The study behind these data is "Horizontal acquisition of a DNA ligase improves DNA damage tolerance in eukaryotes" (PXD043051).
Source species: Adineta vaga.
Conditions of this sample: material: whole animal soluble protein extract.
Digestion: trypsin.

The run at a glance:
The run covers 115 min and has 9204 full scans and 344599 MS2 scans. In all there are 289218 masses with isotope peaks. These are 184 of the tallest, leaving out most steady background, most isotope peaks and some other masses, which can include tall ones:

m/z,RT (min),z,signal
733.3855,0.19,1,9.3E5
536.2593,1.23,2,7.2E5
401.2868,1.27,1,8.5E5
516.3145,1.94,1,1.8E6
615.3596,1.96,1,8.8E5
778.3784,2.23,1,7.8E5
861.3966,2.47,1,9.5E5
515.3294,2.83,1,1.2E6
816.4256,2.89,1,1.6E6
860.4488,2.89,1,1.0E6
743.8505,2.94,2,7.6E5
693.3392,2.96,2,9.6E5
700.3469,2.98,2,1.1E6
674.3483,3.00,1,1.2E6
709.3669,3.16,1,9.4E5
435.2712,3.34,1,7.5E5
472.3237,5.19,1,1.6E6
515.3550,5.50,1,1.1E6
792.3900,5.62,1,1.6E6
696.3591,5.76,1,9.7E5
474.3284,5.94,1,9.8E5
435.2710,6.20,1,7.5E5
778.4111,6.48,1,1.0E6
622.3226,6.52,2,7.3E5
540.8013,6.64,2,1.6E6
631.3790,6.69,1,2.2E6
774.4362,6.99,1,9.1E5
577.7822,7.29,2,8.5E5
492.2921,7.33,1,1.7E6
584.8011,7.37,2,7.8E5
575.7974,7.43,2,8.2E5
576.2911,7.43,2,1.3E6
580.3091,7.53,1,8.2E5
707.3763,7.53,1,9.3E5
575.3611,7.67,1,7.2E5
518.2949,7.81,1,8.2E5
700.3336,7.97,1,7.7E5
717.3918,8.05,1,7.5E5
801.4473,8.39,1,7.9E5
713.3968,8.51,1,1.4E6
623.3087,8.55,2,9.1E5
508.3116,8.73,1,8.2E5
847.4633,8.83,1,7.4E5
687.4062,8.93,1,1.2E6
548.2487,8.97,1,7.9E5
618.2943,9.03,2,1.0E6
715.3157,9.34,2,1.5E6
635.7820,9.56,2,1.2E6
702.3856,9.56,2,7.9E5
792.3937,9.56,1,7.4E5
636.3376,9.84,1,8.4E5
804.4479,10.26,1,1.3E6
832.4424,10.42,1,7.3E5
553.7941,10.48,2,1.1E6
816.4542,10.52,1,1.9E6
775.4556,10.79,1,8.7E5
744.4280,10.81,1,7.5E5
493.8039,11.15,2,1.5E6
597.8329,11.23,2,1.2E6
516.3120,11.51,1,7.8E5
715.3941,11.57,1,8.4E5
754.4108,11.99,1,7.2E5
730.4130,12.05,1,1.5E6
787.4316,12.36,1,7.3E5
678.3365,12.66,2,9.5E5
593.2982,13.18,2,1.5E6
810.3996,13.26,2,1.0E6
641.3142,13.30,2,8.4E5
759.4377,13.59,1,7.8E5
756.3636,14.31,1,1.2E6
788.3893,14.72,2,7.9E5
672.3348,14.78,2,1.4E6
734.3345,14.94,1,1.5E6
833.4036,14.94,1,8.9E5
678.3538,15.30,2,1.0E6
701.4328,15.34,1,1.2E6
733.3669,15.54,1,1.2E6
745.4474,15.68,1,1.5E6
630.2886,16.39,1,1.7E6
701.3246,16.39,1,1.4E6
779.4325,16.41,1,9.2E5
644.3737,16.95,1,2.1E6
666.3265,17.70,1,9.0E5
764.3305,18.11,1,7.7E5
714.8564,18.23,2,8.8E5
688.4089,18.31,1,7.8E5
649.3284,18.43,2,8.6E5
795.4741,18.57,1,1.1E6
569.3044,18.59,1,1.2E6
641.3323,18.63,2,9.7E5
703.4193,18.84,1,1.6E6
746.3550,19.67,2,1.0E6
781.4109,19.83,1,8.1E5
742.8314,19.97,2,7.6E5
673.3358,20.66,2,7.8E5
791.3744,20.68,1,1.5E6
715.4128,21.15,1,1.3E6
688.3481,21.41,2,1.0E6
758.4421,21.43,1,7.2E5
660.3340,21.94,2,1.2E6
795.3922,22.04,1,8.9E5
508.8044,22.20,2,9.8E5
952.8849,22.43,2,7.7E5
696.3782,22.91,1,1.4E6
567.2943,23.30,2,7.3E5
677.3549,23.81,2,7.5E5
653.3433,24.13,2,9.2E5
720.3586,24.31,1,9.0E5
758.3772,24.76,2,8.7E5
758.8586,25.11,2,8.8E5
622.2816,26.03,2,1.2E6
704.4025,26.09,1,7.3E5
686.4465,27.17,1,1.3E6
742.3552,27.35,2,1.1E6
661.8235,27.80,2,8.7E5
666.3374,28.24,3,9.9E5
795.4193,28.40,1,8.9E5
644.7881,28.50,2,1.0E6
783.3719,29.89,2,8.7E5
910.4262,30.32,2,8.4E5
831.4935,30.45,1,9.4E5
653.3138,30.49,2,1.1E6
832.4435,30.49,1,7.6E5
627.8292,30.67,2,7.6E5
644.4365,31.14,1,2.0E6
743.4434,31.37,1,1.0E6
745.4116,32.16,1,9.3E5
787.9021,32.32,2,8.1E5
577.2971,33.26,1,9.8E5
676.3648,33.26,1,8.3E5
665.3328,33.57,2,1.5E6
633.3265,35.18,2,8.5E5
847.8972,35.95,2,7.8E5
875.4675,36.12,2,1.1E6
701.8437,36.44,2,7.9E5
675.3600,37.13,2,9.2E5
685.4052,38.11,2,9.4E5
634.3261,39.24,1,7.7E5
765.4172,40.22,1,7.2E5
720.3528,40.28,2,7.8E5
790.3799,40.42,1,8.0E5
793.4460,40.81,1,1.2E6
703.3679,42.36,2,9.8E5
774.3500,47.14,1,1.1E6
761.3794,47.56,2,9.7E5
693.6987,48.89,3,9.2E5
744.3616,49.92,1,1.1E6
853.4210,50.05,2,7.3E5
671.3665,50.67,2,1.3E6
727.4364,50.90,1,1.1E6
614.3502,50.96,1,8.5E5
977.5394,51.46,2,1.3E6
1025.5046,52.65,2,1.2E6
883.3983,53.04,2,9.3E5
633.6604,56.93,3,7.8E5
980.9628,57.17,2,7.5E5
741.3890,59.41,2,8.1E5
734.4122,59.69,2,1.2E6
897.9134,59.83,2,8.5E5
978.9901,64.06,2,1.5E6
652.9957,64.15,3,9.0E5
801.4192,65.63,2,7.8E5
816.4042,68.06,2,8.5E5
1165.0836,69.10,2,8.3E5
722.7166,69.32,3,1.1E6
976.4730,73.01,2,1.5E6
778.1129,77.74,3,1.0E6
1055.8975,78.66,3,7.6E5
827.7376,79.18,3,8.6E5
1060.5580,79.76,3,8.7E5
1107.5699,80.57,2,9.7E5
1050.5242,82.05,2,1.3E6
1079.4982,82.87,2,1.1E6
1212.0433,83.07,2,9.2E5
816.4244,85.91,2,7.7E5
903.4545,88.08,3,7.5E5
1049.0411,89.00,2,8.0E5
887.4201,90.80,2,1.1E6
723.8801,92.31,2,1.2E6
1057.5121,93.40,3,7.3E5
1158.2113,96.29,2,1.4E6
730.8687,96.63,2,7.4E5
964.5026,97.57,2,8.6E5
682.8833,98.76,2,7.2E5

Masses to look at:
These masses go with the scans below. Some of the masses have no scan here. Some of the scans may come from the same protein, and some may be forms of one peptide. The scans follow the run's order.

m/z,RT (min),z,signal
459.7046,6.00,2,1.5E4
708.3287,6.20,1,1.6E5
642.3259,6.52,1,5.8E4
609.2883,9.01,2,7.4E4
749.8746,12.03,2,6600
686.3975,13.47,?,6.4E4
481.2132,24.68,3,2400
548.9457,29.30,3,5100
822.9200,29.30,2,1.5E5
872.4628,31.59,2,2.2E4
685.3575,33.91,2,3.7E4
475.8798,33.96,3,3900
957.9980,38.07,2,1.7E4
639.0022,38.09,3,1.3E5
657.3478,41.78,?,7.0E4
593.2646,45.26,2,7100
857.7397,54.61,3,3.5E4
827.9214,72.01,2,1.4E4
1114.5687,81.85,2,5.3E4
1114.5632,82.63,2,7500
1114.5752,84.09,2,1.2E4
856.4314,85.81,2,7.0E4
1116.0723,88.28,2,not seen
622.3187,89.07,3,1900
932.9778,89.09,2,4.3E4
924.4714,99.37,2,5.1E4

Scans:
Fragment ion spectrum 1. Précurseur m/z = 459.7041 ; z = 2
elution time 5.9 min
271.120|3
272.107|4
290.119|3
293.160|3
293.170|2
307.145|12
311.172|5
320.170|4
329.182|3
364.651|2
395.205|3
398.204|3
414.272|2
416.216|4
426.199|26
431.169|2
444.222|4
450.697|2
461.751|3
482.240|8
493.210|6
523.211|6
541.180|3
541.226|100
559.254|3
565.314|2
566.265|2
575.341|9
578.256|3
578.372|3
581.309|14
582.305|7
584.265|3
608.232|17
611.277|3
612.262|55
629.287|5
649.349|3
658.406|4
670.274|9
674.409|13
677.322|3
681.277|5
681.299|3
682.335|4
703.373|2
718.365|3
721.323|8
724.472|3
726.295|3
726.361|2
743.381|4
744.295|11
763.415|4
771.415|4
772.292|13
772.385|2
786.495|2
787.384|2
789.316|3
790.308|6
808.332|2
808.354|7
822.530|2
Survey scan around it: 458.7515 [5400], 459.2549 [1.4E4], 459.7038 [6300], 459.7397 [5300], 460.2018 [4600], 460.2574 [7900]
Marked peaks:
290.119	y2-NH3
307.145	y2
398.204	a4
426.199	b4
450.697	precursor-H2O(2+)
493.210	y4
523.211	b5-H2O
541.226	b5
584.265	a6
612.262	b6
721.323	y6
744.295	a7
772.292	b7
Suggested sequence: QS[Dehydrated]VEDAC[Carbamidomethyl]K (45%)
From: Ketoreductase domain-containing protein (EDS130_LOCUS18737, A0A814MA84, Adineta ricciae), if the peptide is right

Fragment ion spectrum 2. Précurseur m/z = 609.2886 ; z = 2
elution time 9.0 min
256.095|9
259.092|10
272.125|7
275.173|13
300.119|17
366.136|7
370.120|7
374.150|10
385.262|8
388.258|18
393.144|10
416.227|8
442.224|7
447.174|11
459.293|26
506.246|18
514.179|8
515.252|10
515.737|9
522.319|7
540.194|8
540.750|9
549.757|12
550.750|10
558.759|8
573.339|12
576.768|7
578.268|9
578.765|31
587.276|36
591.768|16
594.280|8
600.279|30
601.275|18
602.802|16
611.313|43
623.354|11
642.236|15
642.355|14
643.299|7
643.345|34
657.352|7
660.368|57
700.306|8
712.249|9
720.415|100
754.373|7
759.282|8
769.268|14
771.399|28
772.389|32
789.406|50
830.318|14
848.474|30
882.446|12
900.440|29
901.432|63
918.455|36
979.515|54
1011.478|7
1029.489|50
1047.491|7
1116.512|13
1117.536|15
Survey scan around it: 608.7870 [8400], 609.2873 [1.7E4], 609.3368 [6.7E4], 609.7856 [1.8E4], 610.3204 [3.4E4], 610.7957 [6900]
Marked peaks:
259.092	internal EE
272.125	a3
275.173	y2
300.119	b3
388.258	y3
459.293	y4
506.246	y9-H2O(2+)
515.252	y9(2+)
540.194	b5-H2O
549.757	y10-H2O(2+)
558.759	y10(2+)
573.339	y5
600.279	precursor-H2O(2+)
642.355	y6-H2O
643.345	y6-NH3
660.368	y6
759.282	b7
771.399	y7-H2O
772.389	y7-NH3
789.406	y7
830.318	b8
900.440	y8-H2O
901.432	y8-NH3
918.455	y8
1011.478	y9-H2O
1029.489	y9
1116.512	y10
Suggested sequence: TSE[Dehydrated]EESNALQK (55%); alternatively TSEEE[Dehydrated]SNALQK (20%); alternatively TSEE[Dehydrated]ESNALQK (10%)
The site of the modification is ambiguous.
From: a variant or close relative of Tropomyosin (EDS130_LOCUS1051, A0A813N2Z0, Adineta ricciae)

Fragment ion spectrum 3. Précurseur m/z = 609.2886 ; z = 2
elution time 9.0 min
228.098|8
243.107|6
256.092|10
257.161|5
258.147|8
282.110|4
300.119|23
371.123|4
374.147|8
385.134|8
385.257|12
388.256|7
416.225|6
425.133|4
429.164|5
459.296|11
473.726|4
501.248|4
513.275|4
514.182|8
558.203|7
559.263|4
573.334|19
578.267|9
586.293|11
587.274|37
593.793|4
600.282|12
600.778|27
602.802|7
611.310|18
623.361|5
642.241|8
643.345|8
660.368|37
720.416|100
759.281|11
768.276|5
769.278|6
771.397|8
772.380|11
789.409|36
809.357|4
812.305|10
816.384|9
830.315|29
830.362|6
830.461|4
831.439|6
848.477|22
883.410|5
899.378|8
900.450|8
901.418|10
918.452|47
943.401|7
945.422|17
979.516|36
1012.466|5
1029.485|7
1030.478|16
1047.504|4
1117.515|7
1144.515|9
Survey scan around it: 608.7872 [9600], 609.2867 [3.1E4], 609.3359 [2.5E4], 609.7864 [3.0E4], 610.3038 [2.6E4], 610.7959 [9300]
Marked peaks:
257.161	y2-H2O
258.147	y2-NH3
282.110	b3-H2O
300.119	b3
388.256	y3
429.164	b4
459.296	y4
558.203	b5
573.334	y5
600.282	precursor-H2O(2+)
600.778	precursor-NH3(2+)
643.345	y6-NH3
660.368	y6
759.281	b7
771.397	y7-H2O
772.380	y7-NH3
789.409	y7
812.305	b8-H2O
830.315	b8
900.450	y8-H2O
901.418	y8-NH3
918.452	y8
943.401	b9
1029.485	y9-H2O
1030.478	y9-NH3
1047.504	y9
Suggested sequence: T[Dehydrated]SEEESNALQK (50%); alternatively TS[Dehydrated]EEESNALQK (35%)
The site of the modification is ambiguous.
From: a variant or close relative of Tropomyosin (EDS130_LOCUS1051, A0A813N2Z0, Adineta ricciae)

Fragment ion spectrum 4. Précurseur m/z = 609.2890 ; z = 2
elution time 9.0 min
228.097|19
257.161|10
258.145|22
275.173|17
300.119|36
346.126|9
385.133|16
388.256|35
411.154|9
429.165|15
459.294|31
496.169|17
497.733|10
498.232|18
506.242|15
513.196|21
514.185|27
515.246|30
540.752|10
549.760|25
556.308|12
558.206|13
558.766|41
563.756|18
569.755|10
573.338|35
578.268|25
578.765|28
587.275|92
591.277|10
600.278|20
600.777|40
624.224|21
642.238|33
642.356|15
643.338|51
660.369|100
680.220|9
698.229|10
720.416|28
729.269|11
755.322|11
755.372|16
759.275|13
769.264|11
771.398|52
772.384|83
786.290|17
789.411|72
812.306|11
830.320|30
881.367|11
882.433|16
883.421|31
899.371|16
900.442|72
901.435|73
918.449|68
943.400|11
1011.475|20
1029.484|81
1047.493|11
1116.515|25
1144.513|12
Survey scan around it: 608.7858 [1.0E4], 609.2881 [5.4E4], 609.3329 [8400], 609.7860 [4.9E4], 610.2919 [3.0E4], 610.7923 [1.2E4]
Marked peaks:
257.161	y2-H2O
258.145	y2-NH3
275.173	y2
300.119	b3-H2O
388.256	y3
411.154	b4-H2O
429.165	b4
459.294	y4
506.242	y9-H2O(2+)
515.246	y9(2+)
549.760	y10-H2O(2+)
556.308	y5-NH3
558.206	b5
558.766	y10(2+)
573.338	y5
600.278	precursor-H2O(2+)
600.777	precursor-NH3(2+)
642.356	y6-H2O
643.338	y6-NH3
660.369	y6
759.275	b7
771.398	y7-H2O
772.384	y7-NH3
789.411	y7
812.306	b8-H2O
830.320	b8
882.433	y8-H2O
883.421	y8-NH3
900.442	y8
943.400	b9
1011.475	y9-H2O
1029.484	y9
1116.515	y10
Suggested sequence: TSEE[Dehydrated]ESNALQK (75%); alternatively TSE[Dehydrated]EESNALQK (15%)
The site of the modification is ambiguous.
From: a variant or close relative of Tropomyosin (EDS130_LOCUS1051, A0A813N2Z0, Adineta ricciae)

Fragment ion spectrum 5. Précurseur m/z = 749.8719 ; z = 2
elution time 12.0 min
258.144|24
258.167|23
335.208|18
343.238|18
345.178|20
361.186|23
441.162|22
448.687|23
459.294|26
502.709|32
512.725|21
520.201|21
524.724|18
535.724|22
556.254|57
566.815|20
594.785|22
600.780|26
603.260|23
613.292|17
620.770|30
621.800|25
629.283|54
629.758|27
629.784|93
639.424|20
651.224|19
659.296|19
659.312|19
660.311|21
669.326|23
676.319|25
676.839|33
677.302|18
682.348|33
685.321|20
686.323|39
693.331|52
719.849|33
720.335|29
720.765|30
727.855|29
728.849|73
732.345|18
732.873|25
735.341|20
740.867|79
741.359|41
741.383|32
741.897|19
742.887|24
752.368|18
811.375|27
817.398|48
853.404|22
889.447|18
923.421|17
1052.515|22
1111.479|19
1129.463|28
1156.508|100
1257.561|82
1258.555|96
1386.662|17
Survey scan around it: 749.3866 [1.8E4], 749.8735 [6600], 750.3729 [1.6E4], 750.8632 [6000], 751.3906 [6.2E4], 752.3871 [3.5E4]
Marked peaks: nothing assigned
Suggested sequence: no reliable match

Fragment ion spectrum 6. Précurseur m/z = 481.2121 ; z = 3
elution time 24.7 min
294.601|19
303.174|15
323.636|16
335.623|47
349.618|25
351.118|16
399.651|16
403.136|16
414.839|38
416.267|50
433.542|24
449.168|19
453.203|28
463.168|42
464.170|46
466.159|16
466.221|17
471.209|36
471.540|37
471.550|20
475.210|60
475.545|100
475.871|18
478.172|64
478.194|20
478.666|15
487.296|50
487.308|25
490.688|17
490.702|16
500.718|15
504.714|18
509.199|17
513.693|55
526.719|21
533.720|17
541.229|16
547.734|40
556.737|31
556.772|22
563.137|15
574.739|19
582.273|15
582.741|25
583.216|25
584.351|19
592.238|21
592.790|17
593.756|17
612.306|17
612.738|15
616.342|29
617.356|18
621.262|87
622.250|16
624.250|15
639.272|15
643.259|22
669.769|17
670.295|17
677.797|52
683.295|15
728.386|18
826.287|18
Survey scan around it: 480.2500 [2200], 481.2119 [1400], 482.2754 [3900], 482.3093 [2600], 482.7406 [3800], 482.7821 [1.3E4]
Marked peaks:
303.174	y2
416.267	y3
475.210	precursor-H2O(3+)
475.545	precursor-NH3(3+)
487.296	y4
490.702	y8-H2O(2+)
547.734	y9-H2O(2+)
556.737	y9(2+)
612.738	y10-NH3(2+)
616.342	y5
621.262	y10(2+)
677.797	y11(2+)
826.287	b7
Suggested sequence: SLENSEQEAIQR + a calcium ion in place of two protons (+37.947 Da) (site open) (90%)
From: a variant or close relative of Tropomyosin (EDS130_LOCUS1051, A0A813N2Z0, Adineta ricciae)

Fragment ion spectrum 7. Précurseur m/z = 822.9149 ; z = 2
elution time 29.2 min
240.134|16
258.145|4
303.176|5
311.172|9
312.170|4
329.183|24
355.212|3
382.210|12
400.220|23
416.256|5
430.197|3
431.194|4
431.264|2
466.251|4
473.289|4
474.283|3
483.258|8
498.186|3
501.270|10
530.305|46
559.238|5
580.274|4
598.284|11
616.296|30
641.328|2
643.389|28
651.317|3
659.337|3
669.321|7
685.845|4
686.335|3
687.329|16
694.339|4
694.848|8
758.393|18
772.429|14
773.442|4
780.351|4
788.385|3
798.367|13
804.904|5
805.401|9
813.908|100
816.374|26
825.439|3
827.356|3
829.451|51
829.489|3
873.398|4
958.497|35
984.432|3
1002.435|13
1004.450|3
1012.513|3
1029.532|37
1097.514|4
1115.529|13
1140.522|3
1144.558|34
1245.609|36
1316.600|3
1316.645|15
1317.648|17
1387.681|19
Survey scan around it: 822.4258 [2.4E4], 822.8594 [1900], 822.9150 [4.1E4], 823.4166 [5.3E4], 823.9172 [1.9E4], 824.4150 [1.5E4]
Marked peaks:
240.134	b2-H2O
258.145	b2
303.176	y2
311.172	b3-H2O
329.183	b3
382.210	b4-H2O
400.220	b4
416.256	y3
473.289	y4
483.258	b5-H2O
501.270	b5
530.305	y5
598.284	b6-H2O
616.296	b6
643.389	y6
659.337	a7
669.321	b7-H2O
687.329	b7
694.339	y14(2+)
758.393	y15(2+)
772.429	y7
788.385	a8
798.367	b8-H2O
813.908	precursor-H2O(2+)
816.374	b8
829.451	y8
873.398	b9
958.497	y9
984.432	b10-H2O
1002.435	b10
1012.513	y10-NH3
1029.532	y10
1097.514	b11-H2O
1115.529	b11
1144.558	y11
1245.609	y12
1316.645	y13
1317.648	y13+i
1387.681	y14
Suggested sequence: EKAATDAEGEIGGLQR (99%)
From: a variant or close relative of Tropomyosin (EDS130_LOCUS1051, A0A813N2Z0, Adineta ricciae)

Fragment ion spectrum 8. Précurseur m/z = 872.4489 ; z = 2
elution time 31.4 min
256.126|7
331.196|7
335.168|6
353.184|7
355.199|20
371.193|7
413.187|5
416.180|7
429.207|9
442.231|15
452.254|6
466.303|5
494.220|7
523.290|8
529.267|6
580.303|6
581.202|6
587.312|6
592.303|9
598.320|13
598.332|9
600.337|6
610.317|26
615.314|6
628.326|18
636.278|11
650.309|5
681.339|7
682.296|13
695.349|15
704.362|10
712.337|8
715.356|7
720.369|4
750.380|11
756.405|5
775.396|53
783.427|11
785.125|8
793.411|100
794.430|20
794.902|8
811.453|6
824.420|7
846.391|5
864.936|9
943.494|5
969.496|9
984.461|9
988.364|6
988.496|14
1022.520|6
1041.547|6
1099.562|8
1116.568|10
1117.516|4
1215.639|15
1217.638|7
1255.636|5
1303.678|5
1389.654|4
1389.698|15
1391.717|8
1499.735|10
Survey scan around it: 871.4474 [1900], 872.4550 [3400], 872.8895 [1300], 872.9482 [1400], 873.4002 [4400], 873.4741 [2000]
Marked peaks: nothing assigned
Suggested sequence: no peptide assigned

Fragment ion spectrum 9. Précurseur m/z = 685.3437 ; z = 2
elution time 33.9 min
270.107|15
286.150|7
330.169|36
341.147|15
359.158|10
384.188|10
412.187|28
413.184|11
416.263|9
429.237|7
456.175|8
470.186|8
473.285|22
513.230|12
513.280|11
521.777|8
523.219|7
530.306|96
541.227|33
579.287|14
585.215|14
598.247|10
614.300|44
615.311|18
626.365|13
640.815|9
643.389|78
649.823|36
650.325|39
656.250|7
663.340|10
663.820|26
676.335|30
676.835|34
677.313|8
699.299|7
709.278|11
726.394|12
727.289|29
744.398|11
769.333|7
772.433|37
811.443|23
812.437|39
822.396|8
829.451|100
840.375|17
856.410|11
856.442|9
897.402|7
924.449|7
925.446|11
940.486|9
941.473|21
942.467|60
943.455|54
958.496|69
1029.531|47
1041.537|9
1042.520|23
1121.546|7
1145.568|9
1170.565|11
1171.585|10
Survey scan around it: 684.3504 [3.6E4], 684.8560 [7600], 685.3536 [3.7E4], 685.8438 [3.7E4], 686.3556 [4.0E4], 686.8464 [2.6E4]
Relative to scan 7, this peptide measures about 275.14 Da lighter. Shared peaks include that scan's y3, y4, y5, y6, y7, y8, y9 and y10. Shifted by that mass: scan 7's b6 to 341.147 (b4 here), b7 to 412.187 (b5 here), b8 to 541.227 (b6 here), b9 to 598.247 (b7 here), b10 to 727.289 (b8 here).
Marked peaks:
270.107	internal AT[Dehydrated]D
286.150	y2-NH3
341.147	b4
384.188	a5
412.187	b5
416.263	y3
473.285	y4
513.230	a6
513.280	y5-NH3
523.219	b6-H2O
530.306	y5
541.227	b6
598.247	b7
614.300	y12(2+)
626.365	y6-NH3
640.815	y13-H2O(2+)
643.389	y6
649.823	y13(2+)
650.325	y13(2+)+i
676.335	precursor-H2O(2+)
676.835	precursor-NH3(2+)
699.299	a8
709.278	b8-H2O
727.289	b8
772.433	y7
811.443	y8-H2O
812.437	y8-NH3
829.451	y8
840.375	b9
897.402	b10
940.486	y9-H2O
941.473	y9-NH3
958.496	y9
1029.531	y10
Suggested sequence: AAT[Dehydrated]DAEGEIGGLQR (55%); alternatively AATD[Dehydrated]AEGEIGGLQR (30%)
The site of the modification is ambiguous.
From: a variant or close relative of Tropomyosin (EDS130_LOCUS1051, A0A813N2Z0, Adineta ricciae)

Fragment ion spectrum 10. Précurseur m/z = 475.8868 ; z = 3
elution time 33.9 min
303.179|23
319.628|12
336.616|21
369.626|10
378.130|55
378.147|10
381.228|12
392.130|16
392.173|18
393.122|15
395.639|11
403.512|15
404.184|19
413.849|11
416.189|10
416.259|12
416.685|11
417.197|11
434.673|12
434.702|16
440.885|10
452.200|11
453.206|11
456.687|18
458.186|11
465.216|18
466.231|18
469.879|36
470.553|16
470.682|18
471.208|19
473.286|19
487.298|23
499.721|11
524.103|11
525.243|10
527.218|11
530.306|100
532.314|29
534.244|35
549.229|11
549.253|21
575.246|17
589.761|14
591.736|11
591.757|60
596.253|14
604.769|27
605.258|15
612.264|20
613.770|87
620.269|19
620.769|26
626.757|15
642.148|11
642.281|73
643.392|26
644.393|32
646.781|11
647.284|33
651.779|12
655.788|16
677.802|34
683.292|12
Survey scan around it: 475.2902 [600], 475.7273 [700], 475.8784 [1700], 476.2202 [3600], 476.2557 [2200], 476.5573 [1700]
Against scan 7, this peptide measures about 219.18 Da lighter. Recurring here: scan 7's y2, y3, y4, y5 and y6.
Marked peaks:
303.179	y2
416.259	y3
469.879	precursor-H2O(3+)
473.286	y4
525.243	y10-H2O(2+)
530.306	y5
534.244	y10(2+)
591.757	y11(2+)
642.281	y12(2+)
643.392	y6
677.802	y13(2+)
Suggested sequence: AATDAEGEIGGLQR with a potassium ion in place of a proton (+37.956 Da); the site is not settled (90%)
From: a variant or close relative of Tropomyosin (EDS130_LOCUS1051, A0A813N2Z0, Adineta ricciae)

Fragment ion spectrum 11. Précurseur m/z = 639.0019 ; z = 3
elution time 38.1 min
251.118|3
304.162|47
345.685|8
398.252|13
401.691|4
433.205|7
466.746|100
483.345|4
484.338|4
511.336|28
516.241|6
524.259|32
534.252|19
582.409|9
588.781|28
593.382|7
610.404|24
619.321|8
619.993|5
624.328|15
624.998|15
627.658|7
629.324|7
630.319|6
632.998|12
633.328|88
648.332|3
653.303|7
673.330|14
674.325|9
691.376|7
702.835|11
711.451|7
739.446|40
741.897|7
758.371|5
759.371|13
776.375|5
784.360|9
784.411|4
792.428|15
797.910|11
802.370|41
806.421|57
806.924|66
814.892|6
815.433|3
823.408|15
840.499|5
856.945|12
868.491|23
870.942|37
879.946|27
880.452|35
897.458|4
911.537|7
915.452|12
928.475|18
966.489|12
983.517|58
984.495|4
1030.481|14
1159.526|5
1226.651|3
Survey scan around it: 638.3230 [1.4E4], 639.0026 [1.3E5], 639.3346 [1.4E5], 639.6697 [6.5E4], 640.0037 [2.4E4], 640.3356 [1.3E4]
Marked peaks:
304.162	y2
345.685	y5(2+)
398.252	b3
401.691	y6-NH3(2+)
433.205	y3
466.746	y7(2+)
483.345	a4
511.336	b4
516.241	y4-H2O
524.259	y8(2+)
534.252	y4
582.409	a5
588.781	y9(2+)
593.382	b5-NH3
610.404	b5
632.998	precursor-H2O(3+)
633.328	precursor-NH3(3+)
653.303	y10(2+)
673.330	y5-NH3
691.376	b11(2+)
702.835	y11(2+)
711.451	a6
739.446	b6
741.897	b12(2+)
759.371	y12(2+)
797.910	b13-NH3(2+)
802.370	y6-NH3
806.421	b13(2+)
806.924	b13(2+)+i
814.892	y13-NH3(2+)
823.408	y13(2+)
840.499	a7
868.491	b7
870.942	b14(2+)
879.946	y14(2+)
880.452	y14(2+)+i
915.452	y7-NH3
966.489	b8-NH3
983.517	b8
1030.481	y8-NH3
1159.526	y9-NH3
Suggested sequence: RIQLVEEDLERTEER (99%)
From: a variant or close relative of Tropomyosin (EDS130_LOCUS1051, A0A813N2Z0, Adineta ricciae)

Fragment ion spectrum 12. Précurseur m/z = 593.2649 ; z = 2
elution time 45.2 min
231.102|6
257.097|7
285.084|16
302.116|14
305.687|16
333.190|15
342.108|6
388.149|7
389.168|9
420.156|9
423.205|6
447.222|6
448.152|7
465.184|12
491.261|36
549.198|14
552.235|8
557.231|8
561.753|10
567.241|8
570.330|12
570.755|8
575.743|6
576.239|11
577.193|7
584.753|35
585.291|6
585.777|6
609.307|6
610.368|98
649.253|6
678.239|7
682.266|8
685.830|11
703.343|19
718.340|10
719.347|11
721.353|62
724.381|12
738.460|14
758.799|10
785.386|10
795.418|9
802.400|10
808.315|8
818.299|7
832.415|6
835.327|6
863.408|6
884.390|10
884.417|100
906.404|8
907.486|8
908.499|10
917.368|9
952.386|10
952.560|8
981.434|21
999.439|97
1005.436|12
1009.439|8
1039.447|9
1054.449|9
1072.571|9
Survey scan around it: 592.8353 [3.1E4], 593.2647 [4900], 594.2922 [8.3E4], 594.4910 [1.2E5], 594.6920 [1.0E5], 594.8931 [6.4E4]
Marked peaks:
302.116	b2
333.190	y2
389.168	internal ETGT
465.184	b3
491.261	y4
584.753	precursor-NH3(2+)
703.343	y6-H2O
721.353	y6
835.327	b7-H2O
884.417	y7
981.434	y8-H2O
999.439	y8
Suggested sequence: WDYETGTWK (99%)
From: Cytochrome c oxidase subunit 4 (BJG266_LOCUS3281, A0A813QDM8, Adineta steineri)

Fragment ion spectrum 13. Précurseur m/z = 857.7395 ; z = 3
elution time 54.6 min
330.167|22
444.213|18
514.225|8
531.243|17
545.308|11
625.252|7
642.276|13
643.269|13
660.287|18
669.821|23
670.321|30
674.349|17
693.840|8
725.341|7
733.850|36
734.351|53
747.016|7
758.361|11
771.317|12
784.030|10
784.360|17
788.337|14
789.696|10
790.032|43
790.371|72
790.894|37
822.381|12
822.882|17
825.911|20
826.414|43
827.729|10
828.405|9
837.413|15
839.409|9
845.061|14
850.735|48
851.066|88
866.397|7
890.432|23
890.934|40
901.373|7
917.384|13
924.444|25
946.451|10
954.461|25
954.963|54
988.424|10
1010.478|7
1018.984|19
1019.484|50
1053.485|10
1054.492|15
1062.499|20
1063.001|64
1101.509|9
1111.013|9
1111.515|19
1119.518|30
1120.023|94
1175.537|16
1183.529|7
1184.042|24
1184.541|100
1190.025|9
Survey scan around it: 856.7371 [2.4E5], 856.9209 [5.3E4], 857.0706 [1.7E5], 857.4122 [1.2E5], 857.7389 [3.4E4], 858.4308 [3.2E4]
Marked peaks:
330.167	b3
545.308	y4
669.821	y10(2+)
670.321	y10(2+)+i
674.349	y5
725.341	y11-NH3(2+)
733.850	y11(2+)
734.351	y11(2+)+i
790.371	y12-H2O(2+)
837.413	y6
924.444	y7
1053.485	y8
1054.492	y8+i
1190.025	b20-NH3(2+)
Suggested sequence: SLEVSEQEAMQREESYEEQIR picked at isotope +1 (90%)
From: a variant or close relative of Tropomyosin (EDS130_LOCUS1051, A0A813N2Z0, Adineta ricciae)

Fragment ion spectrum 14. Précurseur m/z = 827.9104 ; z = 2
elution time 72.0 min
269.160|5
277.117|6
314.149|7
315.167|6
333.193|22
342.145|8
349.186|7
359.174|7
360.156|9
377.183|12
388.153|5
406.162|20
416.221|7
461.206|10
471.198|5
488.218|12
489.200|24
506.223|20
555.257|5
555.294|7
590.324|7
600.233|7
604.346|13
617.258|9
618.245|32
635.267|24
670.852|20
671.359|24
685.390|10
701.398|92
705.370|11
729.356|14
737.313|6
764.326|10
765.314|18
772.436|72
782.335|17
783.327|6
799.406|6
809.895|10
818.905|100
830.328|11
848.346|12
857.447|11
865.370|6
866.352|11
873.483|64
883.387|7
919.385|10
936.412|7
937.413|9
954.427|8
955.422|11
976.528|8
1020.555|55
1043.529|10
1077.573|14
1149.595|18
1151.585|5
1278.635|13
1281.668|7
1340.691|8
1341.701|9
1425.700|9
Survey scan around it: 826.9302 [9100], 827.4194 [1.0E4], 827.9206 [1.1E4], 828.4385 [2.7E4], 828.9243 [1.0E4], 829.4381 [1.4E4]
Marked peaks:
277.117	internal FE
333.193	y2
349.186	a3
359.174	b3-H2O
360.156	b3-NH3
377.183	b3
388.153	internal FEE-H2O
406.162	internal FEE
488.218	b4-H2O
489.200	b4-NH3
506.223	b4
555.294	internal PTGIW
604.346	y5
617.258	b5-H2O
618.245	b5-NH3
635.267	b5
701.398	y6
764.326	b6-H2O
765.314	b6-NH3
772.436	y7
782.335	b6
818.905	precursor-H2O(2+)
865.370	b7-H2O
866.352	b7-NH3
873.483	y8
883.387	b7
936.412	b8-H2O
954.427	b8
1020.555	y9
1149.595	y10
1278.635	y11
1425.700	y12
Suggested sequence: QTFEEFTAPTGIWK (99%)
From: Cytochrome c oxidase subunit 4 (BJG266_LOCUS3281, A0A813QDM8, Adineta steineri)

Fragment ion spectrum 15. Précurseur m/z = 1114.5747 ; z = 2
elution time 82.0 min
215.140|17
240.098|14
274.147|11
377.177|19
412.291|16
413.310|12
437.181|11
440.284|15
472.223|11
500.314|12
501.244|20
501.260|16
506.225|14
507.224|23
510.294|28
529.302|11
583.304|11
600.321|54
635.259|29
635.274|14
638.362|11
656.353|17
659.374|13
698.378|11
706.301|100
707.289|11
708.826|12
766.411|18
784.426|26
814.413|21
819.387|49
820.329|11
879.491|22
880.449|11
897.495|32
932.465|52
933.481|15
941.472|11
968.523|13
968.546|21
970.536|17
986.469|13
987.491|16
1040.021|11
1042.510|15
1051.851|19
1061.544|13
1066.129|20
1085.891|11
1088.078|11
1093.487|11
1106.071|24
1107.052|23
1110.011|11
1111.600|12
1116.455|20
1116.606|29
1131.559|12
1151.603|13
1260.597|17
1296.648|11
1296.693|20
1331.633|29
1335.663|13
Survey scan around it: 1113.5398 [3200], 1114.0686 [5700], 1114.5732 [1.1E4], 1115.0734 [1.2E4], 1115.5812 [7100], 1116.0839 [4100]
Marked peaks: nothing assigned
Suggested sequence: no reliable match

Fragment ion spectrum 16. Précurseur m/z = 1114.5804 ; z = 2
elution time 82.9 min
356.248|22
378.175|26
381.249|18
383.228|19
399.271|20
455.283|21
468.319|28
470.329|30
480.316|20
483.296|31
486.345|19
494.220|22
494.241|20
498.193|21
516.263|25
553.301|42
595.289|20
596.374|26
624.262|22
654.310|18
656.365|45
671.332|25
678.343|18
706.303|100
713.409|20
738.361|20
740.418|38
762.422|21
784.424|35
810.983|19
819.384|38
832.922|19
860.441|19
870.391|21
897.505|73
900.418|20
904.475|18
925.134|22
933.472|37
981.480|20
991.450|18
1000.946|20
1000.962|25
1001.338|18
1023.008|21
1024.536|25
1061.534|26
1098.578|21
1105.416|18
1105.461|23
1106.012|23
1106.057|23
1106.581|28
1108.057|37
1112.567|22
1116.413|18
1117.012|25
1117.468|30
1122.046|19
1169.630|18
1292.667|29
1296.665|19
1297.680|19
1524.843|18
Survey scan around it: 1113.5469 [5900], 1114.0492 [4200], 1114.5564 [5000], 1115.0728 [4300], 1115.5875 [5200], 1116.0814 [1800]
Marked peaks: nothing assigned
Suggested sequence: no reliable match

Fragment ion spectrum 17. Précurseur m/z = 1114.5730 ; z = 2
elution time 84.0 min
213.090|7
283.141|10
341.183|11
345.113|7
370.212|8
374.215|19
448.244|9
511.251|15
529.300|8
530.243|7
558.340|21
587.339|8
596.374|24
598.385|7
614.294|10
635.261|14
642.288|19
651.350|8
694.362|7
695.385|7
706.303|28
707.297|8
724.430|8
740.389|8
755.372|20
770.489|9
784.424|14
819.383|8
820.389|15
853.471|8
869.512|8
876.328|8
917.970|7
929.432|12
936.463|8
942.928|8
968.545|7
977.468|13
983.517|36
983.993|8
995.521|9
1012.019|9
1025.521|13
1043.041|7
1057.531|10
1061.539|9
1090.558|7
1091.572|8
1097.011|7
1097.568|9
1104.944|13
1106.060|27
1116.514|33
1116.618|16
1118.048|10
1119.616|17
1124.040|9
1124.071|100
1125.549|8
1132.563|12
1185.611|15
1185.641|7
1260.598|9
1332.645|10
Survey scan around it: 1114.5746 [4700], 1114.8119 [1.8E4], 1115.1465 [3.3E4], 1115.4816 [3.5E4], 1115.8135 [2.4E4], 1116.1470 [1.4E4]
Marked peaks:
374.215	y4
511.251	b5
558.340	y6
614.294	a6
642.288	b6
755.372	b7
770.489	y8
784.424	y16-H2O(2+)
929.432	b9
1057.531	y21(2+)
1185.611	y12
Suggested sequence: LPNADMLSSINGDEVIALGAAR picked at isotope +1 (85%)
From: DnaJ homolog subfamily C member 2 (EDS130_LOCUS13428, A0A814EL26, Adineta ricciae)

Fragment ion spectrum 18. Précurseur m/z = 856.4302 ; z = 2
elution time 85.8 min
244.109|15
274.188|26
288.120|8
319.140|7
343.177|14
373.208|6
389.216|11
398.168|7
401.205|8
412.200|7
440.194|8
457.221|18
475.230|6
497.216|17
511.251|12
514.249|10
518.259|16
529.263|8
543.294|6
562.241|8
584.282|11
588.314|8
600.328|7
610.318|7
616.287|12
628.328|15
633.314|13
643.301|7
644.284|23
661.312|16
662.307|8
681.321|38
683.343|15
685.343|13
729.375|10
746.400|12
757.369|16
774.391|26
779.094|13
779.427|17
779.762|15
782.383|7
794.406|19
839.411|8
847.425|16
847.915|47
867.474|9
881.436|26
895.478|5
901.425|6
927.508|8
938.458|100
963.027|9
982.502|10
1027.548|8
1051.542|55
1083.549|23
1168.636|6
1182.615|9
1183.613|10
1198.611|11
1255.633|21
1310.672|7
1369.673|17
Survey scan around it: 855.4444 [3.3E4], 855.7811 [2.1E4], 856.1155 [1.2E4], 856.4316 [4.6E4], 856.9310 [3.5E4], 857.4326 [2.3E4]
Marked peaks:
244.109	b2
274.188	y2
319.140	internal NGF
343.177	b3
389.216	y3
440.194	b4-NH3
457.221	b4
497.216	b5-NH3
518.259	y4
628.328	y11(2+)
633.314	a6
643.301	b6-H2O
644.284	b6-NH3
661.312	b6
681.321	y5
685.343	y12(2+)
746.400	a7
757.369	b7-NH3
774.391	b7
794.406	y6
847.425	precursor-H2O(2+)
847.915	precursor-NH3(2+)
881.436	y7
901.425	b9-NH3
938.458	y8
1051.542	y9
1198.611	y10
1255.633	y11
1369.673	y12
Suggested sequence: WGVNGFLGSIYEDVR (99%)
From: Ketoreductase domain-containing protein (EDS130_LOCUS18737, A0A814MA84, Adineta ricciae)

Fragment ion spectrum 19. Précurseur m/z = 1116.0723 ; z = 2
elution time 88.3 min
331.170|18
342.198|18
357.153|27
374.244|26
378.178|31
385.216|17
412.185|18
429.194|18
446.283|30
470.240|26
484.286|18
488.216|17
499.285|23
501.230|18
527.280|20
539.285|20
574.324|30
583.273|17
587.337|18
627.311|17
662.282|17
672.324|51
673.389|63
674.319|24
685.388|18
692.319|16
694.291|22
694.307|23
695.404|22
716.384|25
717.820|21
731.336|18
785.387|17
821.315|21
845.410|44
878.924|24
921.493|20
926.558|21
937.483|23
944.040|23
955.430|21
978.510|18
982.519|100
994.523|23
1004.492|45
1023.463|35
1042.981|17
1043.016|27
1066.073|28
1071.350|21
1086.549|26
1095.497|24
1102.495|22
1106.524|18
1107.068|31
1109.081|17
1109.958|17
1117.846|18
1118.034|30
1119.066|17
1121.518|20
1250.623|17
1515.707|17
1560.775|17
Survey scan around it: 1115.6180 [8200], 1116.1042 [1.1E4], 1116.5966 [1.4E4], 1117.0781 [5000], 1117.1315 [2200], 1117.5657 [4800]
Marked peaks: nothing assigned
Suggested sequence: no confident match

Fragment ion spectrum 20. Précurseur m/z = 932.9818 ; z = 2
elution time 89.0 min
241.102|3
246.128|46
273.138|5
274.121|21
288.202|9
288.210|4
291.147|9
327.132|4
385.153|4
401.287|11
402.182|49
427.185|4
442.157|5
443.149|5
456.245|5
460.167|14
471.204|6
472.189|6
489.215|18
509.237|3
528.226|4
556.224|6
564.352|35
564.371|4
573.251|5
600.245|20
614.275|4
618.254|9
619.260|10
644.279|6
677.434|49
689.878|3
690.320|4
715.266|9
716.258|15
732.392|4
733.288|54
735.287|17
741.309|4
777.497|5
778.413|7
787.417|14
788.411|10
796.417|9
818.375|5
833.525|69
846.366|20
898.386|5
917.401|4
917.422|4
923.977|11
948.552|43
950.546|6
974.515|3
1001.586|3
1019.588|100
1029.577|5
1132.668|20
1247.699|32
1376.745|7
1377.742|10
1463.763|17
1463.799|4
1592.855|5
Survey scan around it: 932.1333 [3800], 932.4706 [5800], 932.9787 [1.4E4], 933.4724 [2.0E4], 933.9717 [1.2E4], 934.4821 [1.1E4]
Marked peaks:
246.128	a2
274.121	b2
288.202	y2
385.153	b3-NH3
402.182	b3
460.167	internal QSED
471.204	b4-H2O
472.189	b4-NH3
489.215	b4
600.245	b5-H2O
618.254	b5
715.266	b6-H2O
716.258	b6-NH3
732.392	y13(2+)
733.288	b6
787.417	y14-H2O(2+)
796.417	y14(2+)
818.375	a7
846.366	b7
917.401	b8
923.977	precursor-H2O(2+)
948.552	y8
1001.586	y9-H2O
1019.588	y9
1132.668	y10
1247.699	y11
1376.745	y12
1377.742	y12+i
1463.763	y13
Suggested sequence: C[Carbamidomethyl]IQSEDIAEGVLYVLR (99%)
From: Ketoreductase domain-containing protein (EDS130_LOCUS18737, A0A814MA84, Adineta ricciae)

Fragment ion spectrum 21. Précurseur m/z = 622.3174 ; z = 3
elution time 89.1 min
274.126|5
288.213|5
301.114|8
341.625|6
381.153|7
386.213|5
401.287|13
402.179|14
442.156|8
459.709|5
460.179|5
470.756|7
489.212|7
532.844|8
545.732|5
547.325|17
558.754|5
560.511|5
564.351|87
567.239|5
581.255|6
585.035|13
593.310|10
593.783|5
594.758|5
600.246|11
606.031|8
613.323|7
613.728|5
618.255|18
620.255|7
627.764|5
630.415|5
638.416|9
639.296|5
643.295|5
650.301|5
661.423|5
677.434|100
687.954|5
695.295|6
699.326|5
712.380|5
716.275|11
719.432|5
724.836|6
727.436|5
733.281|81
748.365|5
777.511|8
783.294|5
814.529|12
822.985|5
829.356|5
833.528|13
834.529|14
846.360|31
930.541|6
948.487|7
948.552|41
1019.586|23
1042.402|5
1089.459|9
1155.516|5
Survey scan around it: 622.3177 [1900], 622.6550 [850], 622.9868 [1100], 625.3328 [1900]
The same neutral mass as scan 20, at another charge and at about the same time. The peaks in common include scan 20's b3, b4, b5, b6, b7, y8 and y9.
Marked peaks:
402.179	b3
489.212	b4
600.246	b5-H2O
618.255	b5
733.281	b6
846.360	b7
930.541	y8-H2O
948.552	y8
1019.586	y9
Suggested sequence: C[Carbamidomethyl]IQSEDIAEGVLYVLR (90%)
From: Ketoreductase domain-containing protein (EDS130_LOCUS18737, A0A814MA84, Adineta ricciae)

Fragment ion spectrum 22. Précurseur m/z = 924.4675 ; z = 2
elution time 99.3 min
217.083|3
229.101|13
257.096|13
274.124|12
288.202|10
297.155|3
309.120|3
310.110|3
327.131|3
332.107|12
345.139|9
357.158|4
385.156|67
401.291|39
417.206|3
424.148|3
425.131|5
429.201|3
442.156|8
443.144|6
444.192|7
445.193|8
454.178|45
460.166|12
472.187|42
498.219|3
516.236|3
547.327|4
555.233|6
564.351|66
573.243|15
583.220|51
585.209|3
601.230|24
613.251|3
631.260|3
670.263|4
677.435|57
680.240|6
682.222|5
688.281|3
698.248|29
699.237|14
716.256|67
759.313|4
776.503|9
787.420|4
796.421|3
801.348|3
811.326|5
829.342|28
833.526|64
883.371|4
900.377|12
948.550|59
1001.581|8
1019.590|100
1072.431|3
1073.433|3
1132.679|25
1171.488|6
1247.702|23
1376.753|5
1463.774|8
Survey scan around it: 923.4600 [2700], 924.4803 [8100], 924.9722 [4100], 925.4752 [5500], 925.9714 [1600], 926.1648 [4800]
Against scan 21, this peptide measures about 17.01 Da lighter. The peaks in common include scan 21's y8 and y9. Moved by the same mass: scan 21's b6 to 716.256, b7 to 829.342.
Marked peaks:
217.083	internal SE
229.101	a2
257.096	b2
288.202	y2
327.131	internal QSE-H2O
332.107	internal SED
345.139	internal QSE
357.158	a3
385.156	b3
429.201	internal EDIA
444.192	a4
445.193	internal SEDI
454.178	b4-H2O
460.166	internal QSED
472.187	b4
583.220	b5-H2O
601.230	b5
698.248	b6-H2O
699.237	b6-NH3
716.256	b6
787.420	y14-H2O(2+)
796.421	y14(2+)
801.348	a7
811.326	b7-H2O
829.342	b7
900.377	b8
948.550	y8
1001.581	y9-H2O
1019.590	y9
1132.679	y10
1247.702	y11
1376.753	y12
1463.774	y13
Suggested sequence: C[Pyro-carbamidomethyl]IQSEDIAEGVLYVLR (75%)
From: Ketoreductase domain-containing protein (EDS130_LOCUS18737, A0A814MA84, Adineta ricciae), if the peptide is right

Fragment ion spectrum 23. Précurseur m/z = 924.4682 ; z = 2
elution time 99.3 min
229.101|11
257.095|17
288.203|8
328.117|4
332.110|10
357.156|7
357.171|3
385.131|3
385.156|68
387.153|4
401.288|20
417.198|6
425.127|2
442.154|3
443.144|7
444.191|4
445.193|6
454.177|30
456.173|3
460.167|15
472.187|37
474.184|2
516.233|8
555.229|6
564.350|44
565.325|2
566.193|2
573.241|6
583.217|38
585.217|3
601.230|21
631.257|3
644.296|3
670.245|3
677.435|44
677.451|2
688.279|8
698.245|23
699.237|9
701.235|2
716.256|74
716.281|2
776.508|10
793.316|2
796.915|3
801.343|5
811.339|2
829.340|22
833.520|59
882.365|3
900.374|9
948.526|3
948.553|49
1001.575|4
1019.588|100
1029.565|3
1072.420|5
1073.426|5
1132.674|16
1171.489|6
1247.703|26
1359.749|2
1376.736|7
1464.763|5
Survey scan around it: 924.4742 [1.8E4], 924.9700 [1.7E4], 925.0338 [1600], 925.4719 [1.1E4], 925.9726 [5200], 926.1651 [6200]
Relative to scan 21, this peptide measures about 17.01 Da lighter. Recurring here: that scan's y8 and y9. Shifted by that mass: scan 21's b6 to 716.256, b7 to 829.340.
Marked peaks:
229.101	a2
257.095	b2
288.203	y2
332.110	internal SED
357.156	a3
385.156	b3
444.191	a4
445.193	internal SEDI
454.177	b4-H2O
460.167	internal QSED
472.187	b4
583.217	b5-H2O
601.230	b5
698.245	b6-H2O
699.237	b6-NH3
716.256	b6
801.343	a7
811.339	b7-H2O
829.340	b7
882.365	b8-H2O
900.374	b8
948.553	y8
1001.575	y9-H2O
1019.588	y9
1132.674	y10
1247.703	y11
1376.736	y12
Suggested sequence: C[Pyro-carbamidomethyl]IQSEDIAEGVLYVLR (75%)
From: Ketoreductase domain-containing protein (EDS130_LOCUS18737, A0A814MA84, Adineta ricciae), if the peptide is right

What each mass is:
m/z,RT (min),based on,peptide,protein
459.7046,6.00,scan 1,QS[Dehydrated]VEDAC[Carbamidomethyl]K (only a guess),"Ketoreductase domain-containing protein (A0A814MA84), if the peptide is right"
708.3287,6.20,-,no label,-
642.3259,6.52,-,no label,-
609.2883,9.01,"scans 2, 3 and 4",TSEE[Dehydrated]ESNALQK (site uncertain),a variant or close relative of Tropomyosin (A0A813N2Z0)
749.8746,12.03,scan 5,no label,-
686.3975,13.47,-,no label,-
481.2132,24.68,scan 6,SLENSEQEAIQR + a calcium ion in place of two protons (+37.947 Da) (site open),a variant or close relative of Tropomyosin (A0A813N2Z0)
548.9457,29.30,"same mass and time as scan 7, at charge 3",EKAATDAEGEIGGLQR,a variant or close relative of Tropomyosin (A0A813N2Z0)
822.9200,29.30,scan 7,EKAATDAEGEIGGLQR,a variant or close relative of Tropomyosin (A0A813N2Z0)
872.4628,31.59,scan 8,no label,-
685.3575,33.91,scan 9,AAT[Dehydrated]DAEGEIGGLQR (site uncertain),a variant or close relative of Tropomyosin (A0A813N2Z0)
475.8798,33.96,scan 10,"AATDAEGEIGGLQR and a potassium ion in place of a proton (+37.956 Da), position not fixed by the fragments",a variant or close relative of Tropomyosin (A0A813N2Z0)
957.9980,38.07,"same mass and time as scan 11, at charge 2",RIQLVEEDLERTEER,a variant or close relative of Tropomyosin (A0A813N2Z0)
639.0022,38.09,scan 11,RIQLVEEDLERTEER,a variant or close relative of Tropomyosin (A0A813N2Z0)
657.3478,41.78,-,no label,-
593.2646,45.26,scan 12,WDYETGTWK,Cytochrome c oxidase subunit 4 (A0A813QDM8)
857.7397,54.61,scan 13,SLEVSEQEAMQREESYEEQIR picked at isotope +1,a variant or close relative of Tropomyosin (A0A813N2Z0)
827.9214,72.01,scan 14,QTFEEFTAPTGIWK,Cytochrome c oxidase subunit 4 (A0A813QDM8)
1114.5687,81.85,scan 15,no label,-
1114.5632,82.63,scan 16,no label,-
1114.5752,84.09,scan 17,LPNADMLSSINGDEVIALGAAR picked at isotope +1,DnaJ homolog subfamily C member 2 (A0A814EL26)
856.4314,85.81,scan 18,WGVNGFLGSIYEDVR,Ketoreductase domain-containing protein (A0A814MA84)
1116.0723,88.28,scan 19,no label,-
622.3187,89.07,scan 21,C[Carbamidomethyl]IQSEDIAEGVLYVLR,Ketoreductase domain-containing protein (A0A814MA84)
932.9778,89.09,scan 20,C[Carbamidomethyl]IQSEDIAEGVLYVLR,Ketoreductase domain-containing protein (A0A814MA84)
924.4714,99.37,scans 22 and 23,C[Pyro-carbamidomethyl]IQSEDIAEGVLYVLR (uncertain),"Ketoreductase domain-containing protein (A0A814MA84), if the peptide is right"

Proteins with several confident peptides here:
- Scans 2, 3, 4, 6, 7, 9, 10, 11 and 13: 6 peptides of Tropomyosin (EDS130_LOCUS1051, A0A813N2Z0, Adineta ricciae) or of its close relatives.
- Scans 12 and 14: 2 peptides of Cytochrome c oxidase subunit 4 (BJG266_LOCUS3281, A0A813QDM8, Adineta steineri). These scans cover residues 134-147 and 207-215 of its 216 residues.
- Scans 18, 20 and 21: 2 peptides of Ketoreductase domain-containing protein (EDS130_LOCUS18737, A0A814MA84, Adineta ricciae). These scans cover residues 176-190 and 222-237 of its 259 residues. Scans 1, 22 and 23 may belong here too.